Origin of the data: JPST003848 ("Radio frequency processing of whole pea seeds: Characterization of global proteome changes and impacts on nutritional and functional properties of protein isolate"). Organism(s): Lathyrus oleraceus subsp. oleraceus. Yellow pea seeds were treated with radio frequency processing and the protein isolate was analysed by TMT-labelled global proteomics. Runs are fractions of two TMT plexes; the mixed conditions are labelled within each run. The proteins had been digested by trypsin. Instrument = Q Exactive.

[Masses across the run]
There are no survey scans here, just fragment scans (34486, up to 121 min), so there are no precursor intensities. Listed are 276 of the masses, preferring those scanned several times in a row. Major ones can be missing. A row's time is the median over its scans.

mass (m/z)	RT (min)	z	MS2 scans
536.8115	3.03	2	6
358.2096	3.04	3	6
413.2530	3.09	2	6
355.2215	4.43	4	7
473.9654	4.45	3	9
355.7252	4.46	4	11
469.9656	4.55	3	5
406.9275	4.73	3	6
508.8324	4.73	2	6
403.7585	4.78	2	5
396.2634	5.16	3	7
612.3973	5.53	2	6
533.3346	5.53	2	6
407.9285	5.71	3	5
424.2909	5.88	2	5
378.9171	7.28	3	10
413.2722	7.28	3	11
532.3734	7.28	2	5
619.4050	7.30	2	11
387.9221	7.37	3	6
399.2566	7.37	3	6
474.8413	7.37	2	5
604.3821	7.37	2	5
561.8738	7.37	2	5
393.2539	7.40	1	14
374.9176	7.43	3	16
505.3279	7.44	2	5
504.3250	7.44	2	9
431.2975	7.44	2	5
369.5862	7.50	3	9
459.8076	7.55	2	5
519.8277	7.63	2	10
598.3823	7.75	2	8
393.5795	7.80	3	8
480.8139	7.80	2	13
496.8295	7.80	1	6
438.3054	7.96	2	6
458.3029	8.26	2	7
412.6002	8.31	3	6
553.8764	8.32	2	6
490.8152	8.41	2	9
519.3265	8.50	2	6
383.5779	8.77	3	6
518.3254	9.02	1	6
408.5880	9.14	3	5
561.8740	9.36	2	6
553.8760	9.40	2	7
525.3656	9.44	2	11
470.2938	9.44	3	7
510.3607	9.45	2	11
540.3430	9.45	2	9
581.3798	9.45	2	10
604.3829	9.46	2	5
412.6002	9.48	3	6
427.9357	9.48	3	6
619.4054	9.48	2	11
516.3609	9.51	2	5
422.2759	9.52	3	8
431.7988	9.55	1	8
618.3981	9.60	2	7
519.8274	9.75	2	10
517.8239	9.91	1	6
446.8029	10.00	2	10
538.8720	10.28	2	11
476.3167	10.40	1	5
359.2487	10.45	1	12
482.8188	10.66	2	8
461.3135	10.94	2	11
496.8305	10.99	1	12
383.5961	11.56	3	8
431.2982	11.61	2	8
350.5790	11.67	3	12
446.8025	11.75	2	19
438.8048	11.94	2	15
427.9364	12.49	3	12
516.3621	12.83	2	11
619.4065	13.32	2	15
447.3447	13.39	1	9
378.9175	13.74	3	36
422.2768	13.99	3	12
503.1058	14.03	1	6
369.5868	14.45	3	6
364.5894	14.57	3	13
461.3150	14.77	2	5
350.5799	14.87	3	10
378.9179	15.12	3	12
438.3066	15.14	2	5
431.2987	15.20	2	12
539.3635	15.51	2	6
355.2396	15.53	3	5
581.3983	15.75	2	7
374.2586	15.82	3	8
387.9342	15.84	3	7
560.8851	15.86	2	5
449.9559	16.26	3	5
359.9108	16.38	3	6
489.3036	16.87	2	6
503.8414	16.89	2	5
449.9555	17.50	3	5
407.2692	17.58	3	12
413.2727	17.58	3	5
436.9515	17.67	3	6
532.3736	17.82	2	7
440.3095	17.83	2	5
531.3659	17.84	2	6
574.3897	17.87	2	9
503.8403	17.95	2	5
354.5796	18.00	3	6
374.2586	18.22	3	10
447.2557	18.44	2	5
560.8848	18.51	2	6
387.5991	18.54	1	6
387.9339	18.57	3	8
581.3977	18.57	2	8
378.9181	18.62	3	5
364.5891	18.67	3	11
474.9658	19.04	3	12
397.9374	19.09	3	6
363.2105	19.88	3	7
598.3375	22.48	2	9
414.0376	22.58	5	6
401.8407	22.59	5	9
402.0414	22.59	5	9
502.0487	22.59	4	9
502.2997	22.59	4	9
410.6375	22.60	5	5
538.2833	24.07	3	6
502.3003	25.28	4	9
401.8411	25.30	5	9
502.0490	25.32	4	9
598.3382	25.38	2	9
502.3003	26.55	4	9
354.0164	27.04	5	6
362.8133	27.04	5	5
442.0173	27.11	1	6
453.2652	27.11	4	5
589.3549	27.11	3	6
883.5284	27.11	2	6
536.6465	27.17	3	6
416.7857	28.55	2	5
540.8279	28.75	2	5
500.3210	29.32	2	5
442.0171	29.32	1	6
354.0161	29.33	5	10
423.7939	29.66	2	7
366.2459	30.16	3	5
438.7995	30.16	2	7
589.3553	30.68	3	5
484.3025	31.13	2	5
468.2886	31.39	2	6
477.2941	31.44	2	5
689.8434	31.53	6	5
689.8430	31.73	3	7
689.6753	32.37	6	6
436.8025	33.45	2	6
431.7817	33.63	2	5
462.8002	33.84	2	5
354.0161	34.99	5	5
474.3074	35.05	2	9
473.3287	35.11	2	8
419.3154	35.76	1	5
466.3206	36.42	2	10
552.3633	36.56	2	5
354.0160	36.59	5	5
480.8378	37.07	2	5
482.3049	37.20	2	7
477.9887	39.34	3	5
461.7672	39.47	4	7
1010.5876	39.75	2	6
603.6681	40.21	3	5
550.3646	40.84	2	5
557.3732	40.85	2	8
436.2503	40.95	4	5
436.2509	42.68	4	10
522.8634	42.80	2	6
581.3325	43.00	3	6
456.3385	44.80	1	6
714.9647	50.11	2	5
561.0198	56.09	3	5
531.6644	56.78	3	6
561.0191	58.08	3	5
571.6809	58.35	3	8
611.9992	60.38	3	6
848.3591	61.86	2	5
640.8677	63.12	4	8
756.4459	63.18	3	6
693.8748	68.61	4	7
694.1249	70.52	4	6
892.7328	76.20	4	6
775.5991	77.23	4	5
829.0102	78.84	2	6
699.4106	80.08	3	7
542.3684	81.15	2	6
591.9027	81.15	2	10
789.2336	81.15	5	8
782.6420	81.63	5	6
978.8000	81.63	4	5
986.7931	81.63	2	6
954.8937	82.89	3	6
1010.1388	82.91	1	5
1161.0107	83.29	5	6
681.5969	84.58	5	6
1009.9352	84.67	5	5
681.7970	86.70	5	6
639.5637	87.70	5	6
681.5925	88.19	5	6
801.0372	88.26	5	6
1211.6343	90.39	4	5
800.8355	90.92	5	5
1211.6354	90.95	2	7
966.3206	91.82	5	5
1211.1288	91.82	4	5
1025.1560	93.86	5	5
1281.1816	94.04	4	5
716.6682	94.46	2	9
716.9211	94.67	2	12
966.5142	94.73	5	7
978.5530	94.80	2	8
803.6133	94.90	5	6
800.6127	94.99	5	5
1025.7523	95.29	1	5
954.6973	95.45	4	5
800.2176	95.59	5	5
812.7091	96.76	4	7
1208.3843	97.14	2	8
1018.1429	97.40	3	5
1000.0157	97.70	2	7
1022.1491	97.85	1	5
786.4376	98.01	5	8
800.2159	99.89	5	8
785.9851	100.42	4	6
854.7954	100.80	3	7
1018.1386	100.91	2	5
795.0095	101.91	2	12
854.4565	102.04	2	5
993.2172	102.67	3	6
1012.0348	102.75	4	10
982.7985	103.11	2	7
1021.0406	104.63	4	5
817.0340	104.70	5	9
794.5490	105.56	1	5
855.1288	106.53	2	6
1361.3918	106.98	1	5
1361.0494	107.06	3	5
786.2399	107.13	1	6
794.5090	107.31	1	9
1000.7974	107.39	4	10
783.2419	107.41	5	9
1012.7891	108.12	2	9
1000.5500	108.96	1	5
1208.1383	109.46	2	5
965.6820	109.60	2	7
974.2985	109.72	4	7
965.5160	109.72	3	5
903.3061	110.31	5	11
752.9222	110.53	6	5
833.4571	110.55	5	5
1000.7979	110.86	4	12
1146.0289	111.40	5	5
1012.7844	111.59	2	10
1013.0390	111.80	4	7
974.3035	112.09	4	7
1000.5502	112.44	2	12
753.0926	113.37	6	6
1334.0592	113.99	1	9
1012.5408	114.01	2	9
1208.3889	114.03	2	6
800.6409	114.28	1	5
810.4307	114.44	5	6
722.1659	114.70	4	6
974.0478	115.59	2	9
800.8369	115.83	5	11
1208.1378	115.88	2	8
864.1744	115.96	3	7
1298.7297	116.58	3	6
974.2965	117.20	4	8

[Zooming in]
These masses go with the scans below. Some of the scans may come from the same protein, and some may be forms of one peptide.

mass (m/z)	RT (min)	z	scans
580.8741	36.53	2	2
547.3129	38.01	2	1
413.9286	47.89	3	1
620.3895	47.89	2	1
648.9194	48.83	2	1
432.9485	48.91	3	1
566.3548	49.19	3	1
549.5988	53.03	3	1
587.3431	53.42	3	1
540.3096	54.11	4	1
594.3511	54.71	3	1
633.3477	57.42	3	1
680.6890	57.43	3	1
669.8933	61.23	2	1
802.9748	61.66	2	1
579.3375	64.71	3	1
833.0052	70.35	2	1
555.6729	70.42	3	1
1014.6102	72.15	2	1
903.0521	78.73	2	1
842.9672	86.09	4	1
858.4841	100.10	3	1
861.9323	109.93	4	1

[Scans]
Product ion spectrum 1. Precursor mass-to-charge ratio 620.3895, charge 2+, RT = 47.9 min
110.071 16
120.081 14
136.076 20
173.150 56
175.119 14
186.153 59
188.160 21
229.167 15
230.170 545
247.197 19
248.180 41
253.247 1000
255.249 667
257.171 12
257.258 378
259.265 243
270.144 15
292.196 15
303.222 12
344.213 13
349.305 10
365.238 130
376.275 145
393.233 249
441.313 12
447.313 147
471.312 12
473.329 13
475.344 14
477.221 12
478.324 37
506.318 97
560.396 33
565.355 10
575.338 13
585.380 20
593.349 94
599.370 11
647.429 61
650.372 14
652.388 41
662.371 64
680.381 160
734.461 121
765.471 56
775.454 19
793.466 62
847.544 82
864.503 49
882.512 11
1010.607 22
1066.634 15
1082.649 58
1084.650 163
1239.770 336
Potential peptides:
  (tmt)-YLSSIAK(tmt), 99%
Protein: Uncharacterized protein (KIW84_032929, A0A9D4XYV0)
Annotated peaks: y1 at 376.275 | y2 at 447.313 | y3 at 560.396 | y4 at 647.429 | y5 at 734.461 | y6 at 847.544 | b1 at 393.233 | b2 at 506.318 | b3 at 593.349 | b4 at 680.381 | b5 at 793.466 | b6 at 864.503 | b3-H2O at 575.338 | b4-H2O at 662.371 | b5-H2O at 775.454 | a1 at 365.238 | a2 at 478.324 | a3 at 565.355 | a4 at 652.388 | a5 at 765.471 | precursor at 1239.770 | Y immonium at 136.076 | tag ion at 230.170

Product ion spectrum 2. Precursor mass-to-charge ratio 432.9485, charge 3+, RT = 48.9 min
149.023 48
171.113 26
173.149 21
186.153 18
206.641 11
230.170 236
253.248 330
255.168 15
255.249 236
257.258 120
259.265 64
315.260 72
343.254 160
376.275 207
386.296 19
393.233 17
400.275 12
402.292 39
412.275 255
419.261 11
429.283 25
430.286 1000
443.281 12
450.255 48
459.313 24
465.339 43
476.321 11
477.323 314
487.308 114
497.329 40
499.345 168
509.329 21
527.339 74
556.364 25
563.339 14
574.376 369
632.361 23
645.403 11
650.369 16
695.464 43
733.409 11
Potential peptides:
  (tmt)-ISPPVPTK(tmt), 99%
Protein: Uncharacterized protein (KIW84_032929, A0A9D4XYV0)
Annotated peaks: y1 at 376.275 | y2 at 477.323 | y3 at 574.376 | b1 at 343.254 | b2 at 430.286 | b3 at 527.339 | y2-H2O at 459.313 | y3-H2O at 556.364 | b2-H2O at 412.275 | b3-H2O at 509.329 | a1 at 315.260 | a2 at 402.292 | a3 at 499.345 | tag ion at 230.170

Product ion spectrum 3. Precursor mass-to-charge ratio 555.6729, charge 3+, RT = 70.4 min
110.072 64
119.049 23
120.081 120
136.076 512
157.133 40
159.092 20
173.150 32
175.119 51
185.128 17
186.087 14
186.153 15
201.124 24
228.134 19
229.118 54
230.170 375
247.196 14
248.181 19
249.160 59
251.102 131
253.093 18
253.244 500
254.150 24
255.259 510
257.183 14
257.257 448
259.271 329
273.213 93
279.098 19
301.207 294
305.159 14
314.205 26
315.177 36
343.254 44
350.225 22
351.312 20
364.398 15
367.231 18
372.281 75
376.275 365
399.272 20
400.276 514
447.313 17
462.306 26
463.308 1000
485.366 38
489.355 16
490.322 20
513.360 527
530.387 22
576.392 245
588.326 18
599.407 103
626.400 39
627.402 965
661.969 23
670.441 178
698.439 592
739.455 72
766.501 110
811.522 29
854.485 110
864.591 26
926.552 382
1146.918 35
Potential peptides:
  (tmt)-AVLNAIDYISK(tmt), 99%
Protein: Formamidase (KIW84_042526, A0A9D4XB55)
Annotated peaks: y1 at 376.275 | y2 at 463.308 | y3 at 576.392 | y4 at 739.455 | y5 at 854.485 | b1 at 301.207 | b2 at 400.276 | b3 at 513.360 | b4 at 627.402 | b5 at 698.439 | b6 at 811.522 | b7 at 926.552 | a1 at 273.213 | a2 at 372.281 | a3 at 485.366 | a4 at 599.407 | a5 at 670.441 | internal AI-CO at 157.133 | internal AI at 185.128 | internal NA at 186.087 | internal IS at 201.124 | internal LN at 228.134 | internal ID at 229.118 | internal DY-CO at 251.102 | internal DY at 279.098 | Y immonium at 136.076 | tag ion at 230.170

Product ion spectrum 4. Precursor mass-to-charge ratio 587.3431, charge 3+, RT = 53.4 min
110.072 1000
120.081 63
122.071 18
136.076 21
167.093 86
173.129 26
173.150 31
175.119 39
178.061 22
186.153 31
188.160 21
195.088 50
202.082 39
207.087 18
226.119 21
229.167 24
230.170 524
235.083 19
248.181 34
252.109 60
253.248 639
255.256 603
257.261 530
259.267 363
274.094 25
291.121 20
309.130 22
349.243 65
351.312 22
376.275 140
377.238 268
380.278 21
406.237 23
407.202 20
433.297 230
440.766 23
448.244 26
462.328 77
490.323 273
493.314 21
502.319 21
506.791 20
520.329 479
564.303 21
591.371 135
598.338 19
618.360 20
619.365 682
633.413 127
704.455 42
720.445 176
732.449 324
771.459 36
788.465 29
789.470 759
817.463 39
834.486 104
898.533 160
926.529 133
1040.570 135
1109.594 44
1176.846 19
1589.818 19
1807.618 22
Potential peptides:
  (tmt)-FLELGHNSLSGK(tmt), 99%
Protein: Leucine-rich repeat-containing N-terminal plant-type domain-containing protein (KIW84_056461, A0A9D5AJQ2)
Annotated peaks: y1 at 376.275 | y2 at 433.297 | y3 at 520.329 | y4 at 633.413 | y5 at 720.445 | y6 at 834.486 | b1 at 377.238 | b2 at 490.323 | b3 at 619.365 | b4 at 732.449 | b5 at 789.470 | b6 at 926.529 | b7 at 1040.570 | b8^2+ at 564.303 | y3-H2O at 502.319 | y6-NH3 at 817.463 | b5-H2O at 771.459 | b8-H2O at 1109.594 | a1 at 349.243 | a2 at 462.328 | a3 at 591.371 | a4 at 704.455 | a6 at 898.533 | internal GH-CO at 167.093 | internal GH at 195.088 | internal NS at 202.082 | internal HN at 252.109 | internal GHN at 309.130 | H immonium at 110.072 | F immonium at 120.081 | tag ion at 230.170

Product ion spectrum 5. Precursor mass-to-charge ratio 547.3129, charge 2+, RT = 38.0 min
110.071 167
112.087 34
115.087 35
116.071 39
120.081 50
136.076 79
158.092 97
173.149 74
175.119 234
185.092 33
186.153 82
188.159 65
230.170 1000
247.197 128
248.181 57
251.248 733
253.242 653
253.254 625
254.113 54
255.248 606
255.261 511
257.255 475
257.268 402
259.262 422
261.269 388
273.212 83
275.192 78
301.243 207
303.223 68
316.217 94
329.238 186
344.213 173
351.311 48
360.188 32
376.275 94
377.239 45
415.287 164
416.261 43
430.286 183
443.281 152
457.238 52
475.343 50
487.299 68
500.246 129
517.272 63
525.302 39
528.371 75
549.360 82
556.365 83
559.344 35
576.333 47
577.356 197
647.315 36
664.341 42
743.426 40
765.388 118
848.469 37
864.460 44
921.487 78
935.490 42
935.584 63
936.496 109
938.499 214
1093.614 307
Potential peptides:
  (tmt)-VTFPSSAR, 99%
Protein: Transmembrane protein (KIW84_072066, A0A9D4VL80)
Annotated peaks: y1 at 175.119 | y5 at 517.272 | y6 at 664.341 | y7 at 765.388 | b1 at 329.238 | b2 at 430.286 | b3 at 577.356 | b6 at 848.469 | y1-NH3 at 158.092 | y5-NH3 at 500.246 | y6-NH3 at 647.315 | b3-H2O at 559.344 | b5-H2O at 743.426 | a1 at 301.243 | a3 at 549.360 | precursor at 1093.614 | R-NH3 immonium at 112.087 | F immonium at 120.081 | tag ion at 230.170

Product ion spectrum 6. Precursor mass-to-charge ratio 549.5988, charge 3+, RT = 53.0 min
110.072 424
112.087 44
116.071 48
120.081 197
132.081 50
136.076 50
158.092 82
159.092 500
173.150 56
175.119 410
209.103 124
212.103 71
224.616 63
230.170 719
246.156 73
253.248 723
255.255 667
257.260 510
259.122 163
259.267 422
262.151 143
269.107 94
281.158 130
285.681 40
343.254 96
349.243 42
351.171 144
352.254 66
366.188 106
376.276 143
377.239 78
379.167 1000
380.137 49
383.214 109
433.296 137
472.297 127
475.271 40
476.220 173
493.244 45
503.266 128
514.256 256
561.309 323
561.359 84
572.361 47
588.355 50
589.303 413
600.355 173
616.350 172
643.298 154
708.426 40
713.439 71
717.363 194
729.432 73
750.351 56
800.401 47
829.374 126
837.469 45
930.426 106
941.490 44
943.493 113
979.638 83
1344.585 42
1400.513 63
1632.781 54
Potential peptides:
  [+229.1629]-C[+45.9877]PIQTWEMHAR, 90%
Protein: Uncharacterized protein (KIW84_032929, A0A9D4XYV0)
Annotated peaks: y1 at 175.119 | y2 at 246.156 | y3 at 383.214 | y4 at 514.256 | y5 at 643.298 | y6 at 829.374 | y7 at 930.426 | b1 at 379.167 | b2 at 476.220 | b3 at 589.303 | b4 at 717.363 | y1-NH3 at 158.092 | y3-NH3 at 366.188 | b5-H2O at 800.401 | a1 at 351.171 | a3 at 561.309 | internal HA at 209.103 | internal MH at 269.107 | H immonium at 110.072 | R-NH3 immonium at 112.087 | W immonium at 159.092 | tag ion at 230.170

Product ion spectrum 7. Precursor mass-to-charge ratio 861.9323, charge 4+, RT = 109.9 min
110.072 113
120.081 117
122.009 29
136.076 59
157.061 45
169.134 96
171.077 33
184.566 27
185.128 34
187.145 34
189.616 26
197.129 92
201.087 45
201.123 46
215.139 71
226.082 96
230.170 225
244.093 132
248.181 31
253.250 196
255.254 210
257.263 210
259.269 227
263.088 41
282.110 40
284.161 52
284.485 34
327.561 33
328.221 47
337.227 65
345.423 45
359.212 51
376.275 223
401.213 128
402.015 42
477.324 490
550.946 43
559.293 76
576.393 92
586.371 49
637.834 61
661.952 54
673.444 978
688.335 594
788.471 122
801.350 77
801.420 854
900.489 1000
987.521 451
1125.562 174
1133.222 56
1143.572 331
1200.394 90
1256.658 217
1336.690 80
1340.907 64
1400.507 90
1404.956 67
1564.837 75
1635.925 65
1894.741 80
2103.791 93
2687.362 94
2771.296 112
Potential peptides:
  [+229.1629]-EAEELVSSSLAC[+45.9877]LAESTLLTGC[+45.9877]QDPVTK[+229.1629], 90%
Protein: Alpha-mannosidase (KIW84_033128, A0A9D4XW30)
Annotated peaks: y1 at 376.275 | y2 at 477.324 | y3 at 576.393 | y4 at 673.444 | y4^2+ at 337.227 | y5 at 788.471 | y10 at 1336.690 | b1 at 359.212 | b3 at 559.293 | b4 at 688.335 | b5 at 801.420 | b6 at 900.489 | b7 at 987.521 | y4-H2O^2+ at 328.221 | b9-H2O at 1143.572 | b10-H2O at 1256.658 | internal PV-CO at 169.134 | internal LA at 185.128 | internal TL-CO at 187.145 | internal PV at 197.129 | internal AE at 201.087 | internal SL at 201.123 | internal TL at 215.139 | internal QD at 244.093 | internal C[+45.9877]L at 263.088 | tag ion at 230.170

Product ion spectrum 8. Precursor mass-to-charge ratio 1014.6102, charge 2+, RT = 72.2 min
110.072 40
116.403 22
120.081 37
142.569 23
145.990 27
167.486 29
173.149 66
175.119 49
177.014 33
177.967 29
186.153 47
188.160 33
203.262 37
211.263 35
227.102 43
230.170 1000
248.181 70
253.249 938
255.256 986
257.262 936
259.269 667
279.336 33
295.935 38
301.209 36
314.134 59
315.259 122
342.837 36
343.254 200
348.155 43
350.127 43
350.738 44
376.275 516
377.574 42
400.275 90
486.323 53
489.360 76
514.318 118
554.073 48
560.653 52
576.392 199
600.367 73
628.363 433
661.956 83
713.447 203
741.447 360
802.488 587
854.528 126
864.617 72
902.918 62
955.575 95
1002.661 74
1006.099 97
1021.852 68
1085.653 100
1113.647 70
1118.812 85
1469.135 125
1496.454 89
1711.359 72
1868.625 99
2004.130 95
Potential peptides:
  (tmt)-LGNNLLTGTIPESIK(tmt), 99%
Protein: Leucine-rich repeat-containing N-terminal plant-type domain-containing protein (KIW84_056461, A0A9D5AJQ2)
Annotated peaks: y1 at 376.275 | y2 at 489.360 | y3 at 576.392 | y5 at 802.488 | b1 at 343.254 | b2 at 400.275 | b3 at 514.318 | b4 at 628.363 | b5 at 741.447 | b6 at 854.528 | b7 at 955.575 | b9 at 1113.647 | a1 at 315.259 | a3 at 486.323 | a4 at 600.367 | a5 at 713.447 | a9 at 1085.653 | precursor-NH3^2+ at 1006.099 | internal PES at 314.134 | tag ion at 230.170

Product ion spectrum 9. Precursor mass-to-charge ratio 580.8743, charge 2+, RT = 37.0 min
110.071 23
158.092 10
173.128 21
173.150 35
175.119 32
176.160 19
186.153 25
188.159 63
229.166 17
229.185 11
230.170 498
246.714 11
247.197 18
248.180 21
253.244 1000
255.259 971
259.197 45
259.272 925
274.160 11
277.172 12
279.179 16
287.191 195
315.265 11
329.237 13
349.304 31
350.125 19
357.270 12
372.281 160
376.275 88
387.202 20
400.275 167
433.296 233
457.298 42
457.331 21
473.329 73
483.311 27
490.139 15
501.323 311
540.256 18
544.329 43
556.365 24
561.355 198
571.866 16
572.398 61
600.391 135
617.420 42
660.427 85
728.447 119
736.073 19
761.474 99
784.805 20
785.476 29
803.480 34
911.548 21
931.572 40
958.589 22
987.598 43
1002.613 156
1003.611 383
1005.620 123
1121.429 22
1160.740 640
Potential peptides:
  (tmt)-GLTVQGK(tmt), 99%
Protein: Alpha-mannosidase (KIW84_033128, A0A9D4XW30)
Annotated peaks: y1 at 376.275 | y2 at 433.296 | y3 at 561.355 | y4 at 660.427 | y5 at 761.474 | b1 at 287.191 | b2 at 400.275 | b3 at 501.323 | b4 at 600.391 | b5 at 728.447 | b6 at 785.476 | y3-NH3 at 544.329 | b3-H2O at 483.311 | a1 at 259.197 | a2 at 372.281 | a3 at 473.329 | a4 at 572.398 | precursor-H2O^2+ at 571.866 | precursor at 1160.740 | tag ion at 230.170

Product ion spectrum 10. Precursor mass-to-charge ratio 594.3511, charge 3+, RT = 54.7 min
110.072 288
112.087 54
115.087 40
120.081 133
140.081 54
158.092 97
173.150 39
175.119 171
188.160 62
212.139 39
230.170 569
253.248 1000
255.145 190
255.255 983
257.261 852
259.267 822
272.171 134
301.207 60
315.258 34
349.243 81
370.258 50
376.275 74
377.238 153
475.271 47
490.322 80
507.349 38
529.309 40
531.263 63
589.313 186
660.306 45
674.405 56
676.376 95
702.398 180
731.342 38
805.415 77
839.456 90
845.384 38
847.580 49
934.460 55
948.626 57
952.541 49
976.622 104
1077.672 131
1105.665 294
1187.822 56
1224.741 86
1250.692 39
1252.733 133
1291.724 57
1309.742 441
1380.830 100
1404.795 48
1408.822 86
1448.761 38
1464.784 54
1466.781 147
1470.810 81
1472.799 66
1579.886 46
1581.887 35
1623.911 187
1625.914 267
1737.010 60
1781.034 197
Potential peptides:
  (tmt)-FLK(tmt)EEFGVTPR, 99%
Protein: Alpha-mannosidase (KIW84_033128, A0A9D4XW30)
Annotated peaks: y1 at 175.119 | y2 at 272.171 | y5 at 529.309 | y6 at 676.376 | y7 at 805.415 | y8 at 934.460 | y9 at 1291.724 | y10 at 1404.795 | b1 at 377.238 | b2 at 490.322 | b3 at 847.580 | b4 at 976.622 | b5 at 1105.665 | b6 at 1252.733 | b7 at 1309.742 | b8 at 1408.822 | y1-NH3 at 158.092 | y2-NH3 at 255.145 | a1 at 349.243 | a4 at 948.626 | a5 at 1077.672 | a6 at 1224.741 | a8 at 1380.830 | precursor at 1781.034 | R-NH3 immonium at 112.087 | F immonium at 120.081 | tag ion at 230.170

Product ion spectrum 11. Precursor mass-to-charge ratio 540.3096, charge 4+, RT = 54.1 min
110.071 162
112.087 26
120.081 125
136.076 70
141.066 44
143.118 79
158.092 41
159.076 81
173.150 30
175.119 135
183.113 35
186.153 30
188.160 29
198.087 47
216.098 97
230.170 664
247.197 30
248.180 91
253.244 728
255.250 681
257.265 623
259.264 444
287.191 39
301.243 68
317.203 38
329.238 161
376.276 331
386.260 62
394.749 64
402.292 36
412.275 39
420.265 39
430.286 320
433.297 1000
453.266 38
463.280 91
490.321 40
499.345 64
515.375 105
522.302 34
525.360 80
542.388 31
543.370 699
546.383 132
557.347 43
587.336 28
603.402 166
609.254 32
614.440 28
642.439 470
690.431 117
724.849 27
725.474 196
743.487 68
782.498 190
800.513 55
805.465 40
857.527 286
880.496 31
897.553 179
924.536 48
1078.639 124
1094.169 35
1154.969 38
Potential peptides: not identified
Some peaks fit a peptide that may have been co-isolated: (tmt)-VTIVTGGASGIGK(tmt) (3+, m/z 540.01): y1 at 376.276 | b2 at 430.286 | y2 at 433.297 | b3 at 543.370 | y3 at 546.383 | y4 at 603.402 | b4 at 642.439 | y5 at 690.431 | b5 at 743.487 | b6 at 800.513 | b7 at 857.527

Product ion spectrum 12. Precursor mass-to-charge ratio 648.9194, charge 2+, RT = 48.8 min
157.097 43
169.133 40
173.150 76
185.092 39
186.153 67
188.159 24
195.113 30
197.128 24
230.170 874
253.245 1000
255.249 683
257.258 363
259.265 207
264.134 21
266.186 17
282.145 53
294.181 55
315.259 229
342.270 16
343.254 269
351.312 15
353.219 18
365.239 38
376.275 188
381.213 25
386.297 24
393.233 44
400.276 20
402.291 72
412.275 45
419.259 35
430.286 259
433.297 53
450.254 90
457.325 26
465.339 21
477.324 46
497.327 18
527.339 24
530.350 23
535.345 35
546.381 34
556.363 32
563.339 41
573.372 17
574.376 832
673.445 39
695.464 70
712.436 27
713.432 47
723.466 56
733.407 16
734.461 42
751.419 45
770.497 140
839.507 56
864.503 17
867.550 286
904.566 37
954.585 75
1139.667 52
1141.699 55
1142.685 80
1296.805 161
Same neutral mass as scan 2, in a different charge state and at about the same time. The peaks in common include that scan's b1, b2, b3, y1, y2 and y3.
Potential peptides:
  (tmt)-ISPPVPTK(tmt), 99%
Protein: Uncharacterized protein (KIW84_032929, A0A9D4XYV0)
Annotated peaks: y1 at 376.275 | y2 at 477.324 | y3 at 574.376 | y4 at 673.445 | y5 at 770.497 | y6 at 867.550 | y7 at 954.585 | b1 at 343.254 | b2 at 430.286 | b3 at 527.339 | b5 at 723.466 | y3-H2O at 556.363 | b2-H2O at 412.275 | a1 at 315.259 | a2 at 402.291 | a5 at 695.464 | internal SPP-H2O at 264.134 | internal SPP at 282.145 | internal PPV at 294.181 | internal SPPV at 381.213 | tag ion at 230.170

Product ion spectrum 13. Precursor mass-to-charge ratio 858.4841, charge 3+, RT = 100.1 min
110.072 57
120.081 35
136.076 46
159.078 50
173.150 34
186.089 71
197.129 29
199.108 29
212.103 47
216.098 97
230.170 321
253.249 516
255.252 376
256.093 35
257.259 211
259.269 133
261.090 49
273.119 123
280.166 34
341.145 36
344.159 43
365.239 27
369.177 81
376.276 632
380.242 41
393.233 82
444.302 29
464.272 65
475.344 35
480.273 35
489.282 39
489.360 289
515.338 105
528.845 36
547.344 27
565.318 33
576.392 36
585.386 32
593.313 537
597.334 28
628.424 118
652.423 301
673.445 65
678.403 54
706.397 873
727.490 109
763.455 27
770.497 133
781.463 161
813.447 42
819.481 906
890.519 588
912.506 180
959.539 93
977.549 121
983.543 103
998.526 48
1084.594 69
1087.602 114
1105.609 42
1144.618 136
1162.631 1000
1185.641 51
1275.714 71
Potential peptides:
  (tmt)-YAEILASQGLLTTAMEYLK(tmt), 99%
Protein: Protein transport protein Sec31B (KIW84_075147, A0A9D4ZXQ5)
Annotated peaks: y1 at 376.276 | y2 at 489.360 | y3 at 652.423 | y4 at 781.463 | y5 at 912.506 | y6 at 983.543 | y7 at 1084.594 | y8 at 1185.641 | b1 at 393.233 | b2 at 464.272 | b3 at 593.313 | b4 at 706.397 | b5 at 819.481 | b6 at 890.519 | b7 at 977.549 | b8 at 1105.609 | b9 at 1162.631 | b10 at 1275.714 | y4-H2O at 763.455 | b7-H2O at 959.539 | b8-H2O at 1087.602 | b9-H2O at 1144.618 | a1 at 365.239 | a3 at 565.318 | a4 at 678.403 | internal AS at 159.078 | internal QG at 186.089 | internal SQ at 216.098 | internal ME at 261.090 | internal SQG at 273.119 | internal ASQG at 344.159 | Y immonium at 136.076 | tag ion at 230.170

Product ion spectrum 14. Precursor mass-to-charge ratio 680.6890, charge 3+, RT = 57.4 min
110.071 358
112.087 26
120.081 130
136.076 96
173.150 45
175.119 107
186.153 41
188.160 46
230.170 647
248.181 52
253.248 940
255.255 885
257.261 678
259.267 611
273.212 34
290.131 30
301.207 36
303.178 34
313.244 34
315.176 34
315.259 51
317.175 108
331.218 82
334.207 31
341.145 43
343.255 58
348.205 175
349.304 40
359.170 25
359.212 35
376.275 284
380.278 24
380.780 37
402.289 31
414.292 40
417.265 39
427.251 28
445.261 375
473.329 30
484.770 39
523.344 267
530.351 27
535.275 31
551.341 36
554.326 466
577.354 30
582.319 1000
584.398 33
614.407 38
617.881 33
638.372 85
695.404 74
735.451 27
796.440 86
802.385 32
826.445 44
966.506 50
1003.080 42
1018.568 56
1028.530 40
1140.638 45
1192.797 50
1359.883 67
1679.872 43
Potential peptides:
  (tmt)-TNHIMWTMGTDFK(tmt), 99%
Protein: Alpha-mannosidase (KIW84_033128, A0A9D4XW30)
Annotated peaks: y1 at 376.275 | y2 at 523.344 | y3 at 638.372 | y5 at 796.440 | y7 at 1028.530 | b1 at 331.218 | b2 at 445.261 | b3 at 582.319 | b4 at 695.404 | b4^2+ at 348.205 | b5 at 826.445 | b2-H2O at 427.251 | a2 at 417.265 | a3 at 554.326 | H immonium at 110.071 | F immonium at 120.081 | tag ion at 230.170

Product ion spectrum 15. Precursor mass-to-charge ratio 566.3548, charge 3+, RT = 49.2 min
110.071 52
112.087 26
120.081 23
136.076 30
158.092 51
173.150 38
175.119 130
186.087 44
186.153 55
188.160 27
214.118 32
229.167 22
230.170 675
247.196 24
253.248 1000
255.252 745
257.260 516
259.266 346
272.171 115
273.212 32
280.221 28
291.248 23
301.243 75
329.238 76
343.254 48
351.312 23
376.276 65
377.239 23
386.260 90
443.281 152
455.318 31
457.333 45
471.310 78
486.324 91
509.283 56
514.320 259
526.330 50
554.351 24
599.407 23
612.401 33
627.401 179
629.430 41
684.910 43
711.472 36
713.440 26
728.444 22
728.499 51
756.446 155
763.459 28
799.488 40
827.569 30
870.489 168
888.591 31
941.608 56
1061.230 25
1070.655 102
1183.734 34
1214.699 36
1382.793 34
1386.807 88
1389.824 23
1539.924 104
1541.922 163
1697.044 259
Potential peptides:
  (tmt)-VNALENVVK(tmt)PR, 99%
Protein: V-type proton ATPase subunit D (KIW84_076948, A0A9D4W156)
Annotated peaks: y1 at 175.119 | y2 at 272.171 | y3 at 629.430 | y4 at 728.499 | y5 at 827.569 | y6 at 941.608 | y6^2+ at 471.310 | y7 at 1070.655 | y8 at 1183.734 | y10^2+ at 684.910 | b1 at 329.238 | b2 at 443.281 | b3 at 514.320 | b4 at 627.401 | b5 at 756.446 | b6 at 870.489 | b9^2+ at 713.440 | y1-NH3 at 158.092 | y3-NH3 at 612.401 | y4-NH3 at 711.472 | a1 at 301.243 | a3 at 486.324 | a4 at 599.407 | precursor at 1697.044 | R-NH3 immonium at 112.087 | tag ion at 230.170

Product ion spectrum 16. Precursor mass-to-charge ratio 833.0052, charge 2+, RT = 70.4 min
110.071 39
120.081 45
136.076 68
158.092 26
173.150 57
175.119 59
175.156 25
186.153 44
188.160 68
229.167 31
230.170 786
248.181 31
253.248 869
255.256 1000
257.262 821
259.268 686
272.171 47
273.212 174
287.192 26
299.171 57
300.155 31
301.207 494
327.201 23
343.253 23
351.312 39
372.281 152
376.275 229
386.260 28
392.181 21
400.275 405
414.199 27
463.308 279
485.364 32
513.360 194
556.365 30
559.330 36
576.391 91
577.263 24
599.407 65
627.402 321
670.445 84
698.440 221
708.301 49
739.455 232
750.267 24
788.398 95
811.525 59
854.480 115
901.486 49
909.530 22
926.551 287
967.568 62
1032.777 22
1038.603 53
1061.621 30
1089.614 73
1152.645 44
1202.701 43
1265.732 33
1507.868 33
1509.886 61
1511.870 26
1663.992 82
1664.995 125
The same neutral mass as scan 3, in a different charge state and at about the same time. Shared peaks include that scan's b5, b6, b7, y1, y2, y3, y4 and y5.
Potential peptides:
  (tmt)-AVLNAIDYISK(tmt), 99%
Protein: Formamidase (KIW84_042526, A0A9D4XB55)
Annotated peaks: y1 at 376.275 | y2 at 463.308 | y3 at 576.391 | y4 at 739.455 | y5 at 854.480 | y6 at 967.568 | y7 at 1038.603 | y8 at 1152.645 | y9 at 1265.732 | b1 at 301.207 | b2 at 400.275 | b3 at 513.360 | b4 at 627.402 | b5 at 698.440 | b6 at 811.525 | b7 at 926.551 | b8 at 1089.614 | b9 at 1202.701 | b7-NH3 at 909.530 | a1 at 273.212 | a2 at 372.281 | a3 at 485.364 | a4 at 599.407 | a5 at 670.445 | a8 at 1061.621 | precursor at 1664.995 | internal LNA at 299.171 | internal AID at 300.155 | internal VLN at 327.201 | internal IDY at 392.181 | internal NAID at 414.199 | Y immonium at 136.076 | tag ion at 230.170

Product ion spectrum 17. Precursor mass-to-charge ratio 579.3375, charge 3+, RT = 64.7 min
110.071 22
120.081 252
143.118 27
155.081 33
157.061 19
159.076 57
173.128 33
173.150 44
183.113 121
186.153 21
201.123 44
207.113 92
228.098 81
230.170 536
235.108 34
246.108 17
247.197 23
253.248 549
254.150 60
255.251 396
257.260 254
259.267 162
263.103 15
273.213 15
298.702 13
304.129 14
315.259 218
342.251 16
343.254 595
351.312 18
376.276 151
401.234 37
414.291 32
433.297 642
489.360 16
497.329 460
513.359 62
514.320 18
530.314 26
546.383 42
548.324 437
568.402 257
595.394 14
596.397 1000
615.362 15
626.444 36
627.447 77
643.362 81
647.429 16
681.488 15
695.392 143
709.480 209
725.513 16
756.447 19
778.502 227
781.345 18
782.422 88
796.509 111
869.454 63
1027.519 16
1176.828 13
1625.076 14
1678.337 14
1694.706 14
Potential peptides:
  (tmt)-IPGVISASSFDGK(tmt), 99%
Protein: Protein transport protein Sec31B (KIW84_075147, A0A9D4ZXQ5)
Annotated peaks: y1 at 376.276 | y2 at 433.297 | y3 at 548.324 | y4 at 695.392 | y5 at 782.422 | y6 at 869.454 | y8 at 1027.519 | b1 at 343.254 | b3 at 497.329 | b4 at 596.397 | b5 at 709.480 | b6 at 796.509 | y3-H2O at 530.314 | b6-H2O at 778.502 | a1 at 315.259 | a4 at 568.402 | a5 at 681.488 | internal PG at 155.081 | internal SA at 159.076 | internal IS-CO at 173.128 | internal IS-H2O at 183.113 | internal IS at 201.123 | internal SF-CO at 207.113 | internal SAS-H2O at 228.098 | internal SF at 235.108 | internal SAS at 246.108 | internal PGV at 254.150 | internal FD at 263.103 | F immonium at 120.081 | tag ion at 230.170

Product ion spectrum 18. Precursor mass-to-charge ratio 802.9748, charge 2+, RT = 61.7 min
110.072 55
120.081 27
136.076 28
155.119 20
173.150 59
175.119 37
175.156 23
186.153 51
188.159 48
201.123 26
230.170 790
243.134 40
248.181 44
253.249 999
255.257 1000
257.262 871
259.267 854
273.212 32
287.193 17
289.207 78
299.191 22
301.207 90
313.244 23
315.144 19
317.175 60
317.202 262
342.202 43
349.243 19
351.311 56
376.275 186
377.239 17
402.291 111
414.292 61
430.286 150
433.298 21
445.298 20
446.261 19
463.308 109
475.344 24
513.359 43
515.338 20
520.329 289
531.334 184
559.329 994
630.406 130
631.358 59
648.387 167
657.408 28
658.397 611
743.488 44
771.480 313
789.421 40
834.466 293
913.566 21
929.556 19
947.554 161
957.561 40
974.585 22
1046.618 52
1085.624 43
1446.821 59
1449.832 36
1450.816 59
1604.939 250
Potential peptides:
  (tmt)-SLEVIWQGSK(tmt), 99%
Protein: Alpha-mannosidase (KIW84_033128, A0A9D4XW30)
Annotated peaks: y1 at 376.275 | y2 at 463.308 | y3 at 520.329 | y4 at 648.387 | y5 at 834.466 | y6 at 947.554 | y7 at 1046.618 | b1 at 317.202 | b2 at 430.286 | b3 at 559.329 | b4 at 658.397 | b5 at 771.480 | b6 at 957.561 | b7 at 1085.624 | y2-H2O at 445.298 | y4-NH3 at 631.358 | a1 at 289.207 | a2 at 402.291 | a3 at 531.334 | a4 at 630.406 | a5 at 743.488 | precursor at 1604.939 | internal LEV at 342.202 | tag ion at 230.170

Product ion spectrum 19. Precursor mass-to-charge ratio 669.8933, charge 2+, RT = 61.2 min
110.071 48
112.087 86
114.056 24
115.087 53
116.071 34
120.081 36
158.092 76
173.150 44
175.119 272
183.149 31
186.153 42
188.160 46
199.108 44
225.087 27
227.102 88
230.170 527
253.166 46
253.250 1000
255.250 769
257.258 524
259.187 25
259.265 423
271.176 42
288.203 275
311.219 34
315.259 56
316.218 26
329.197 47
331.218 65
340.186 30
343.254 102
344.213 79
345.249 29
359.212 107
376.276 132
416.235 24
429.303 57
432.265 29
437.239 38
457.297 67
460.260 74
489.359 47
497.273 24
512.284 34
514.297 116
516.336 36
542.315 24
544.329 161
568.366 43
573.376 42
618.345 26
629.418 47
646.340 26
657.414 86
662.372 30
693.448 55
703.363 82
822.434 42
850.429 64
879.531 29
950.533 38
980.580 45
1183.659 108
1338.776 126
Potential peptides:
  (tmt)-ETWGFLK(tmt), 90%
Protein: Protein transport protein Sec31B (KIW84_075147, A0A9D4ZXQ5)
Annotated peaks: y1 at 376.276 | y2 at 489.359 | y4 at 693.448 | y5 at 879.531 | y6 at 980.580 | b1 at 359.212 | b2 at 460.260 | b3 at 646.340 | b4 at 703.363 | b5 at 850.429 | a1 at 331.218 | a2 at 432.265 | a3 at 618.345 | a5 at 822.434 | precursor at 1338.776 | F immonium at 120.081 | tag ion at 230.170

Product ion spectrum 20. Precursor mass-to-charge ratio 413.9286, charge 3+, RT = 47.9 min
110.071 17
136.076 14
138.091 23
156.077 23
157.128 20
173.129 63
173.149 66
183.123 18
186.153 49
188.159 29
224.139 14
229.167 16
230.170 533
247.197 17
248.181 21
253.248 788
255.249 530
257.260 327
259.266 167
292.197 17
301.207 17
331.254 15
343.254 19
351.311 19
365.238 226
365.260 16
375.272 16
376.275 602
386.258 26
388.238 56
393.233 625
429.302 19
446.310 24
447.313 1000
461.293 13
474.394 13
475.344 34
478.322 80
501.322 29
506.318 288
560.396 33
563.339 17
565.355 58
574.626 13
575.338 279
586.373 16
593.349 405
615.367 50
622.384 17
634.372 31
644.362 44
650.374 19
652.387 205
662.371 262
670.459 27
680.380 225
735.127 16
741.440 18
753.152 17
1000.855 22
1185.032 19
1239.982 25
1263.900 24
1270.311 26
Same neutral mass as scan 1, at another charge and at about the same time. Recurring here: that scan's b1, b2, b3, b4, y1, y2 and y3.
Potential peptides:
  (tmt)-YLSSIAK(tmt), 99%
Protein: Uncharacterized protein (KIW84_032929, A0A9D4XYV0)
Annotated peaks: y1 at 376.275 | y2 at 447.313 | y3 at 560.396 | b1 at 393.233 | b2 at 506.318 | b3 at 593.349 | b4 at 680.380 | y2-H2O at 429.302 | b3-H2O at 575.338 | b4-H2O at 662.371 | a1 at 365.238 | a2 at 478.322 | a3 at 565.355 | a4 at 652.387 | Y immonium at 136.076 | tag ion at 230.170

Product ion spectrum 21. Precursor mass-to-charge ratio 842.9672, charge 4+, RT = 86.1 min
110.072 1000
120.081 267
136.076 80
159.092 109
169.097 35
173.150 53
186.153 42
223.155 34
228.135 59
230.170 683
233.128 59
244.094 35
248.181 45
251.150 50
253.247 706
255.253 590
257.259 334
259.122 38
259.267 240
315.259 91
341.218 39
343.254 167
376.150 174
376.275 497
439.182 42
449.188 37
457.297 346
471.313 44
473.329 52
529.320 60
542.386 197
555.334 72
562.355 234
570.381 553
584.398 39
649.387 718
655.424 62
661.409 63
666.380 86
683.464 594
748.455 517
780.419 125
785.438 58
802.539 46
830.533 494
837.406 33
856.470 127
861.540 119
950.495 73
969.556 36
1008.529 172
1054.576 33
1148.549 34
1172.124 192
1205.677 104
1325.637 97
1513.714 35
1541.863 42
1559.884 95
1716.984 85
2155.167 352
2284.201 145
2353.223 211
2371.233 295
Potential peptides:
  (tmt)-LNLLFPYDIEIRPPEDESHLVSWK(tmt), 99%
Protein: AAA+ ATPase domain-containing protein (KIW84_070795, A0A9D4VH48)
Annotated peaks: y1 at 376.275 | y2 at 562.355 | y3 at 649.387 | y4 at 748.455 | y5 at 861.540 | b1 at 343.254 | b2 at 457.297 | b3 at 570.381 | b4 at 683.464 | b5 at 830.533 | b8 at 1205.677 | b12 at 1716.984 | b16 at 2155.167 | b17 at 2284.201 | b18 at 2371.233 | b18-H2O at 2353.223 | a1 at 315.259 | a3 at 542.386 | a5 at 802.539 | internal HL-CO at 223.155 | internal NL at 228.135 | internal HL at 251.150 | internal NLL at 341.218 | internal PYD at 376.150 | internal PPED at 439.182 | H immonium at 110.072 | F immonium at 120.081 | Y immonium at 136.076 | W immonium at 159.092 | tag ion at 230.170

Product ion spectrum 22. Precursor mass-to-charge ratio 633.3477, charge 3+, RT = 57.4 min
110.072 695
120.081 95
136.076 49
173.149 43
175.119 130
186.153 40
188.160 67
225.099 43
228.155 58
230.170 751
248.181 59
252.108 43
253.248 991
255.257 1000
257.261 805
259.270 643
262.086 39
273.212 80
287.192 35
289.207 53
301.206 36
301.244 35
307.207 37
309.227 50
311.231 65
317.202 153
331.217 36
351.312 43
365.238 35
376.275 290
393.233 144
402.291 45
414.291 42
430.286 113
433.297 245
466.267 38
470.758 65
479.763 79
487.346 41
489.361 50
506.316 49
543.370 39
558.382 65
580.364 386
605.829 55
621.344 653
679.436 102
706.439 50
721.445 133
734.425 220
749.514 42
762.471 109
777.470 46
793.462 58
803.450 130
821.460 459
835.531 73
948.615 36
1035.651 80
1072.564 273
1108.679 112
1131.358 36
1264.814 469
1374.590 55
Potential peptides:
  (tmt)-YLDLSHNM(ox)VFGK(tmt), 99%
Protein: Leucine-rich repeat-containing N-terminal plant-type domain-containing protein (KIW84_056461, A0A9D5AJQ2)
Annotated peaks: y1 at 376.275 | y2 at 433.297 | y3 at 580.364 | y4 at 679.436 | y6^2+ at 470.758 | b1 at 393.233 | b2 at 506.316 | b3 at 621.344 | b4 at 734.425 | b5 at 821.460 | b6^2+ at 479.763 | b7 at 1072.564 | y5-CH4SO at 762.471 | b5-H2O at 803.450 | a1 at 365.238 | a5 at 793.462 | H immonium at 110.072 | F immonium at 120.081 | Y immonium at 136.076 | tag ion at 230.170

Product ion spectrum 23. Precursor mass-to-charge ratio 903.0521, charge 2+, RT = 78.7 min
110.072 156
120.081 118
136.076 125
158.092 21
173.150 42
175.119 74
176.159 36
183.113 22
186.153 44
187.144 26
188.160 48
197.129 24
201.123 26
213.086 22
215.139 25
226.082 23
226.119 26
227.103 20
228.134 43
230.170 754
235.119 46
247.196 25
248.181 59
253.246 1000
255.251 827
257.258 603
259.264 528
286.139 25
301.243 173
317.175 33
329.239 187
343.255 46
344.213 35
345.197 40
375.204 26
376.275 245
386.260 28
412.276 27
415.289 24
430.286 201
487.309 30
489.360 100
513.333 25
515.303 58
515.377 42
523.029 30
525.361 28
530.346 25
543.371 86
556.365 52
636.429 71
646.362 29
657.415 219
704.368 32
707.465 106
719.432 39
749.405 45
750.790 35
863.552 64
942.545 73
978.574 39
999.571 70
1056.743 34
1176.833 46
Potential peptides:
  (tmt)-VTLNIGDGVAFLK(tmt), 99%
Protein: Spermidine synthase 1 (SPDSYN1, Q9ZTR1)
Annotated peaks: y1 at 376.275 | y2 at 489.360 | y3 at 636.429 | y4 at 707.465 | y6 at 863.552 | y7 at 978.574 | b1 at 329.239 | b2 at 430.286 | b3 at 543.371 | b4 at 657.415 | b7 at 942.545 | b8 at 999.571 | b2-H2O at 412.276 | b3-H2O at 525.361 | a1 at 301.243 | a3 at 515.377 | internal GVA at 228.134 | internal IGD at 286.139 | internal GVAF at 375.204 | F immonium at 120.081 | tag ion at 230.170

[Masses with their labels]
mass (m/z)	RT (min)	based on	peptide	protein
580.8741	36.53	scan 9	(tmt)-GLTVQGK(tmt)	Alpha-mannosidase (A0A9D4XW30)
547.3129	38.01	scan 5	(tmt)-VTFPSSAR	Transmembrane protein (A0A9D4VL80)
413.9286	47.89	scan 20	(tmt)-YLSSIAK(tmt)	Uncharacterized protein (A0A9D4XYV0)
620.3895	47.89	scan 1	(tmt)-YLSSIAK(tmt)	Uncharacterized protein (A0A9D4XYV0)
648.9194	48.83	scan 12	(tmt)-ISPPVPTK(tmt)	Uncharacterized protein (A0A9D4XYV0)
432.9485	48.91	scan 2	(tmt)-ISPPVPTK(tmt)	Uncharacterized protein (A0A9D4XYV0)
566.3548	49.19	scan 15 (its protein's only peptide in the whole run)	(tmt)-VNALENVVK(tmt)PR	V-type proton ATPase subunit D (A0A9D4W156) (rests on one peptide)
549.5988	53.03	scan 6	[+229.1629]-C[+45.9877]PIQTWEMHAR	Uncharacterized protein (A0A9D4XYV0)
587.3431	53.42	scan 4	(tmt)-FLELGHNSLSGK(tmt)	Leucine-rich repeat-containing N-terminal plant-type domain-containing protein (A0A9D5AJQ2)
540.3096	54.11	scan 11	unknown	-
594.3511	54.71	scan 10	(tmt)-FLK(tmt)EEFGVTPR	Alpha-mannosidase (A0A9D4XW30)
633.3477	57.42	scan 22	(tmt)-YLDLSHNM(ox)VFGK(tmt)	Leucine-rich repeat-containing N-terminal plant-type domain-containing protein (A0A9D5AJQ2)
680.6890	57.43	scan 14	(tmt)-TNHIMWTMGTDFK(tmt)	Alpha-mannosidase (A0A9D4XW30)
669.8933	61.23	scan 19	(tmt)-ETWGFLK(tmt)	Protein transport protein Sec31B (A0A9D4ZXQ5)
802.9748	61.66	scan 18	(tmt)-SLEVIWQGSK(tmt)	Alpha-mannosidase (A0A9D4XW30)
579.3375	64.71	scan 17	(tmt)-IPGVISASSFDGK(tmt)	Protein transport protein Sec31B (A0A9D4ZXQ5)
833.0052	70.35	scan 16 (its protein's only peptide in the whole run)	(tmt)-AVLNAIDYISK(tmt)	Formamidase (A0A9D4XB55) (rests on one peptide)
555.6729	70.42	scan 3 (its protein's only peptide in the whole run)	(tmt)-AVLNAIDYISK(tmt)	Formamidase (A0A9D4XB55) (rests on one peptide)
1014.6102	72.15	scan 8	(tmt)-LGNNLLTGTIPESIK(tmt)	Leucine-rich repeat-containing N-terminal plant-type domain-containing protein (A0A9D5AJQ2)
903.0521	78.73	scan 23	(tmt)-VTLNIGDGVAFLK(tmt)	SPDSYN1
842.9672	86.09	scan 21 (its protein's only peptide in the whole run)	(tmt)-LNLLFPYDIEIRPPEDESHLVSWK(tmt)	AAA+ ATPase domain-containing protein (A0A9D4VH48) (rests on one peptide)
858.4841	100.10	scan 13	(tmt)-YAEILASQGLLTTAMEYLK(tmt)	Protein transport protein Sec31B (A0A9D4ZXQ5)
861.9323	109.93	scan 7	[+229.1629]-EAEELVSSSLAC[+45.9877]LAESTLLTGC[+45.9877]QDPVTK[+229.1629]	Alpha-mannosidase (A0A9D4XW30)

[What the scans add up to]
- Scans 1, 2, 6, 12 and 20: 3 peptides of Uncharacterized protein (KIW84_032929, A0A9D4XYV0). These scans cover residues 7-13, 333-343 and 360-367 of its 713 residues.
- Scans 4, 8 and 22: 3 peptides of Leucine-rich repeat-containing N-terminal plant-type domain-containing protein (KIW84_056461, A0A9D5AJQ2). These scans cover residues 195-209, 265-276 and 432-443 of its 491 residues.
- Scans 7, 9, 10, 14 and 18: 5 peptides of Alpha-mannosidase (KIW84_033128, A0A9D4XW30). These scans cover residues 152-162, 207-216, 281-293, 434-461 and 831-837 of its 1015 residues.
- Scans 13, 17 and 19: 3 peptides of Protein transport protein Sec31B (KIW84_075147, A0A9D4ZXQ5). These scans cover residues 318-330, 436-442 and 737-755 of its 1120 residues.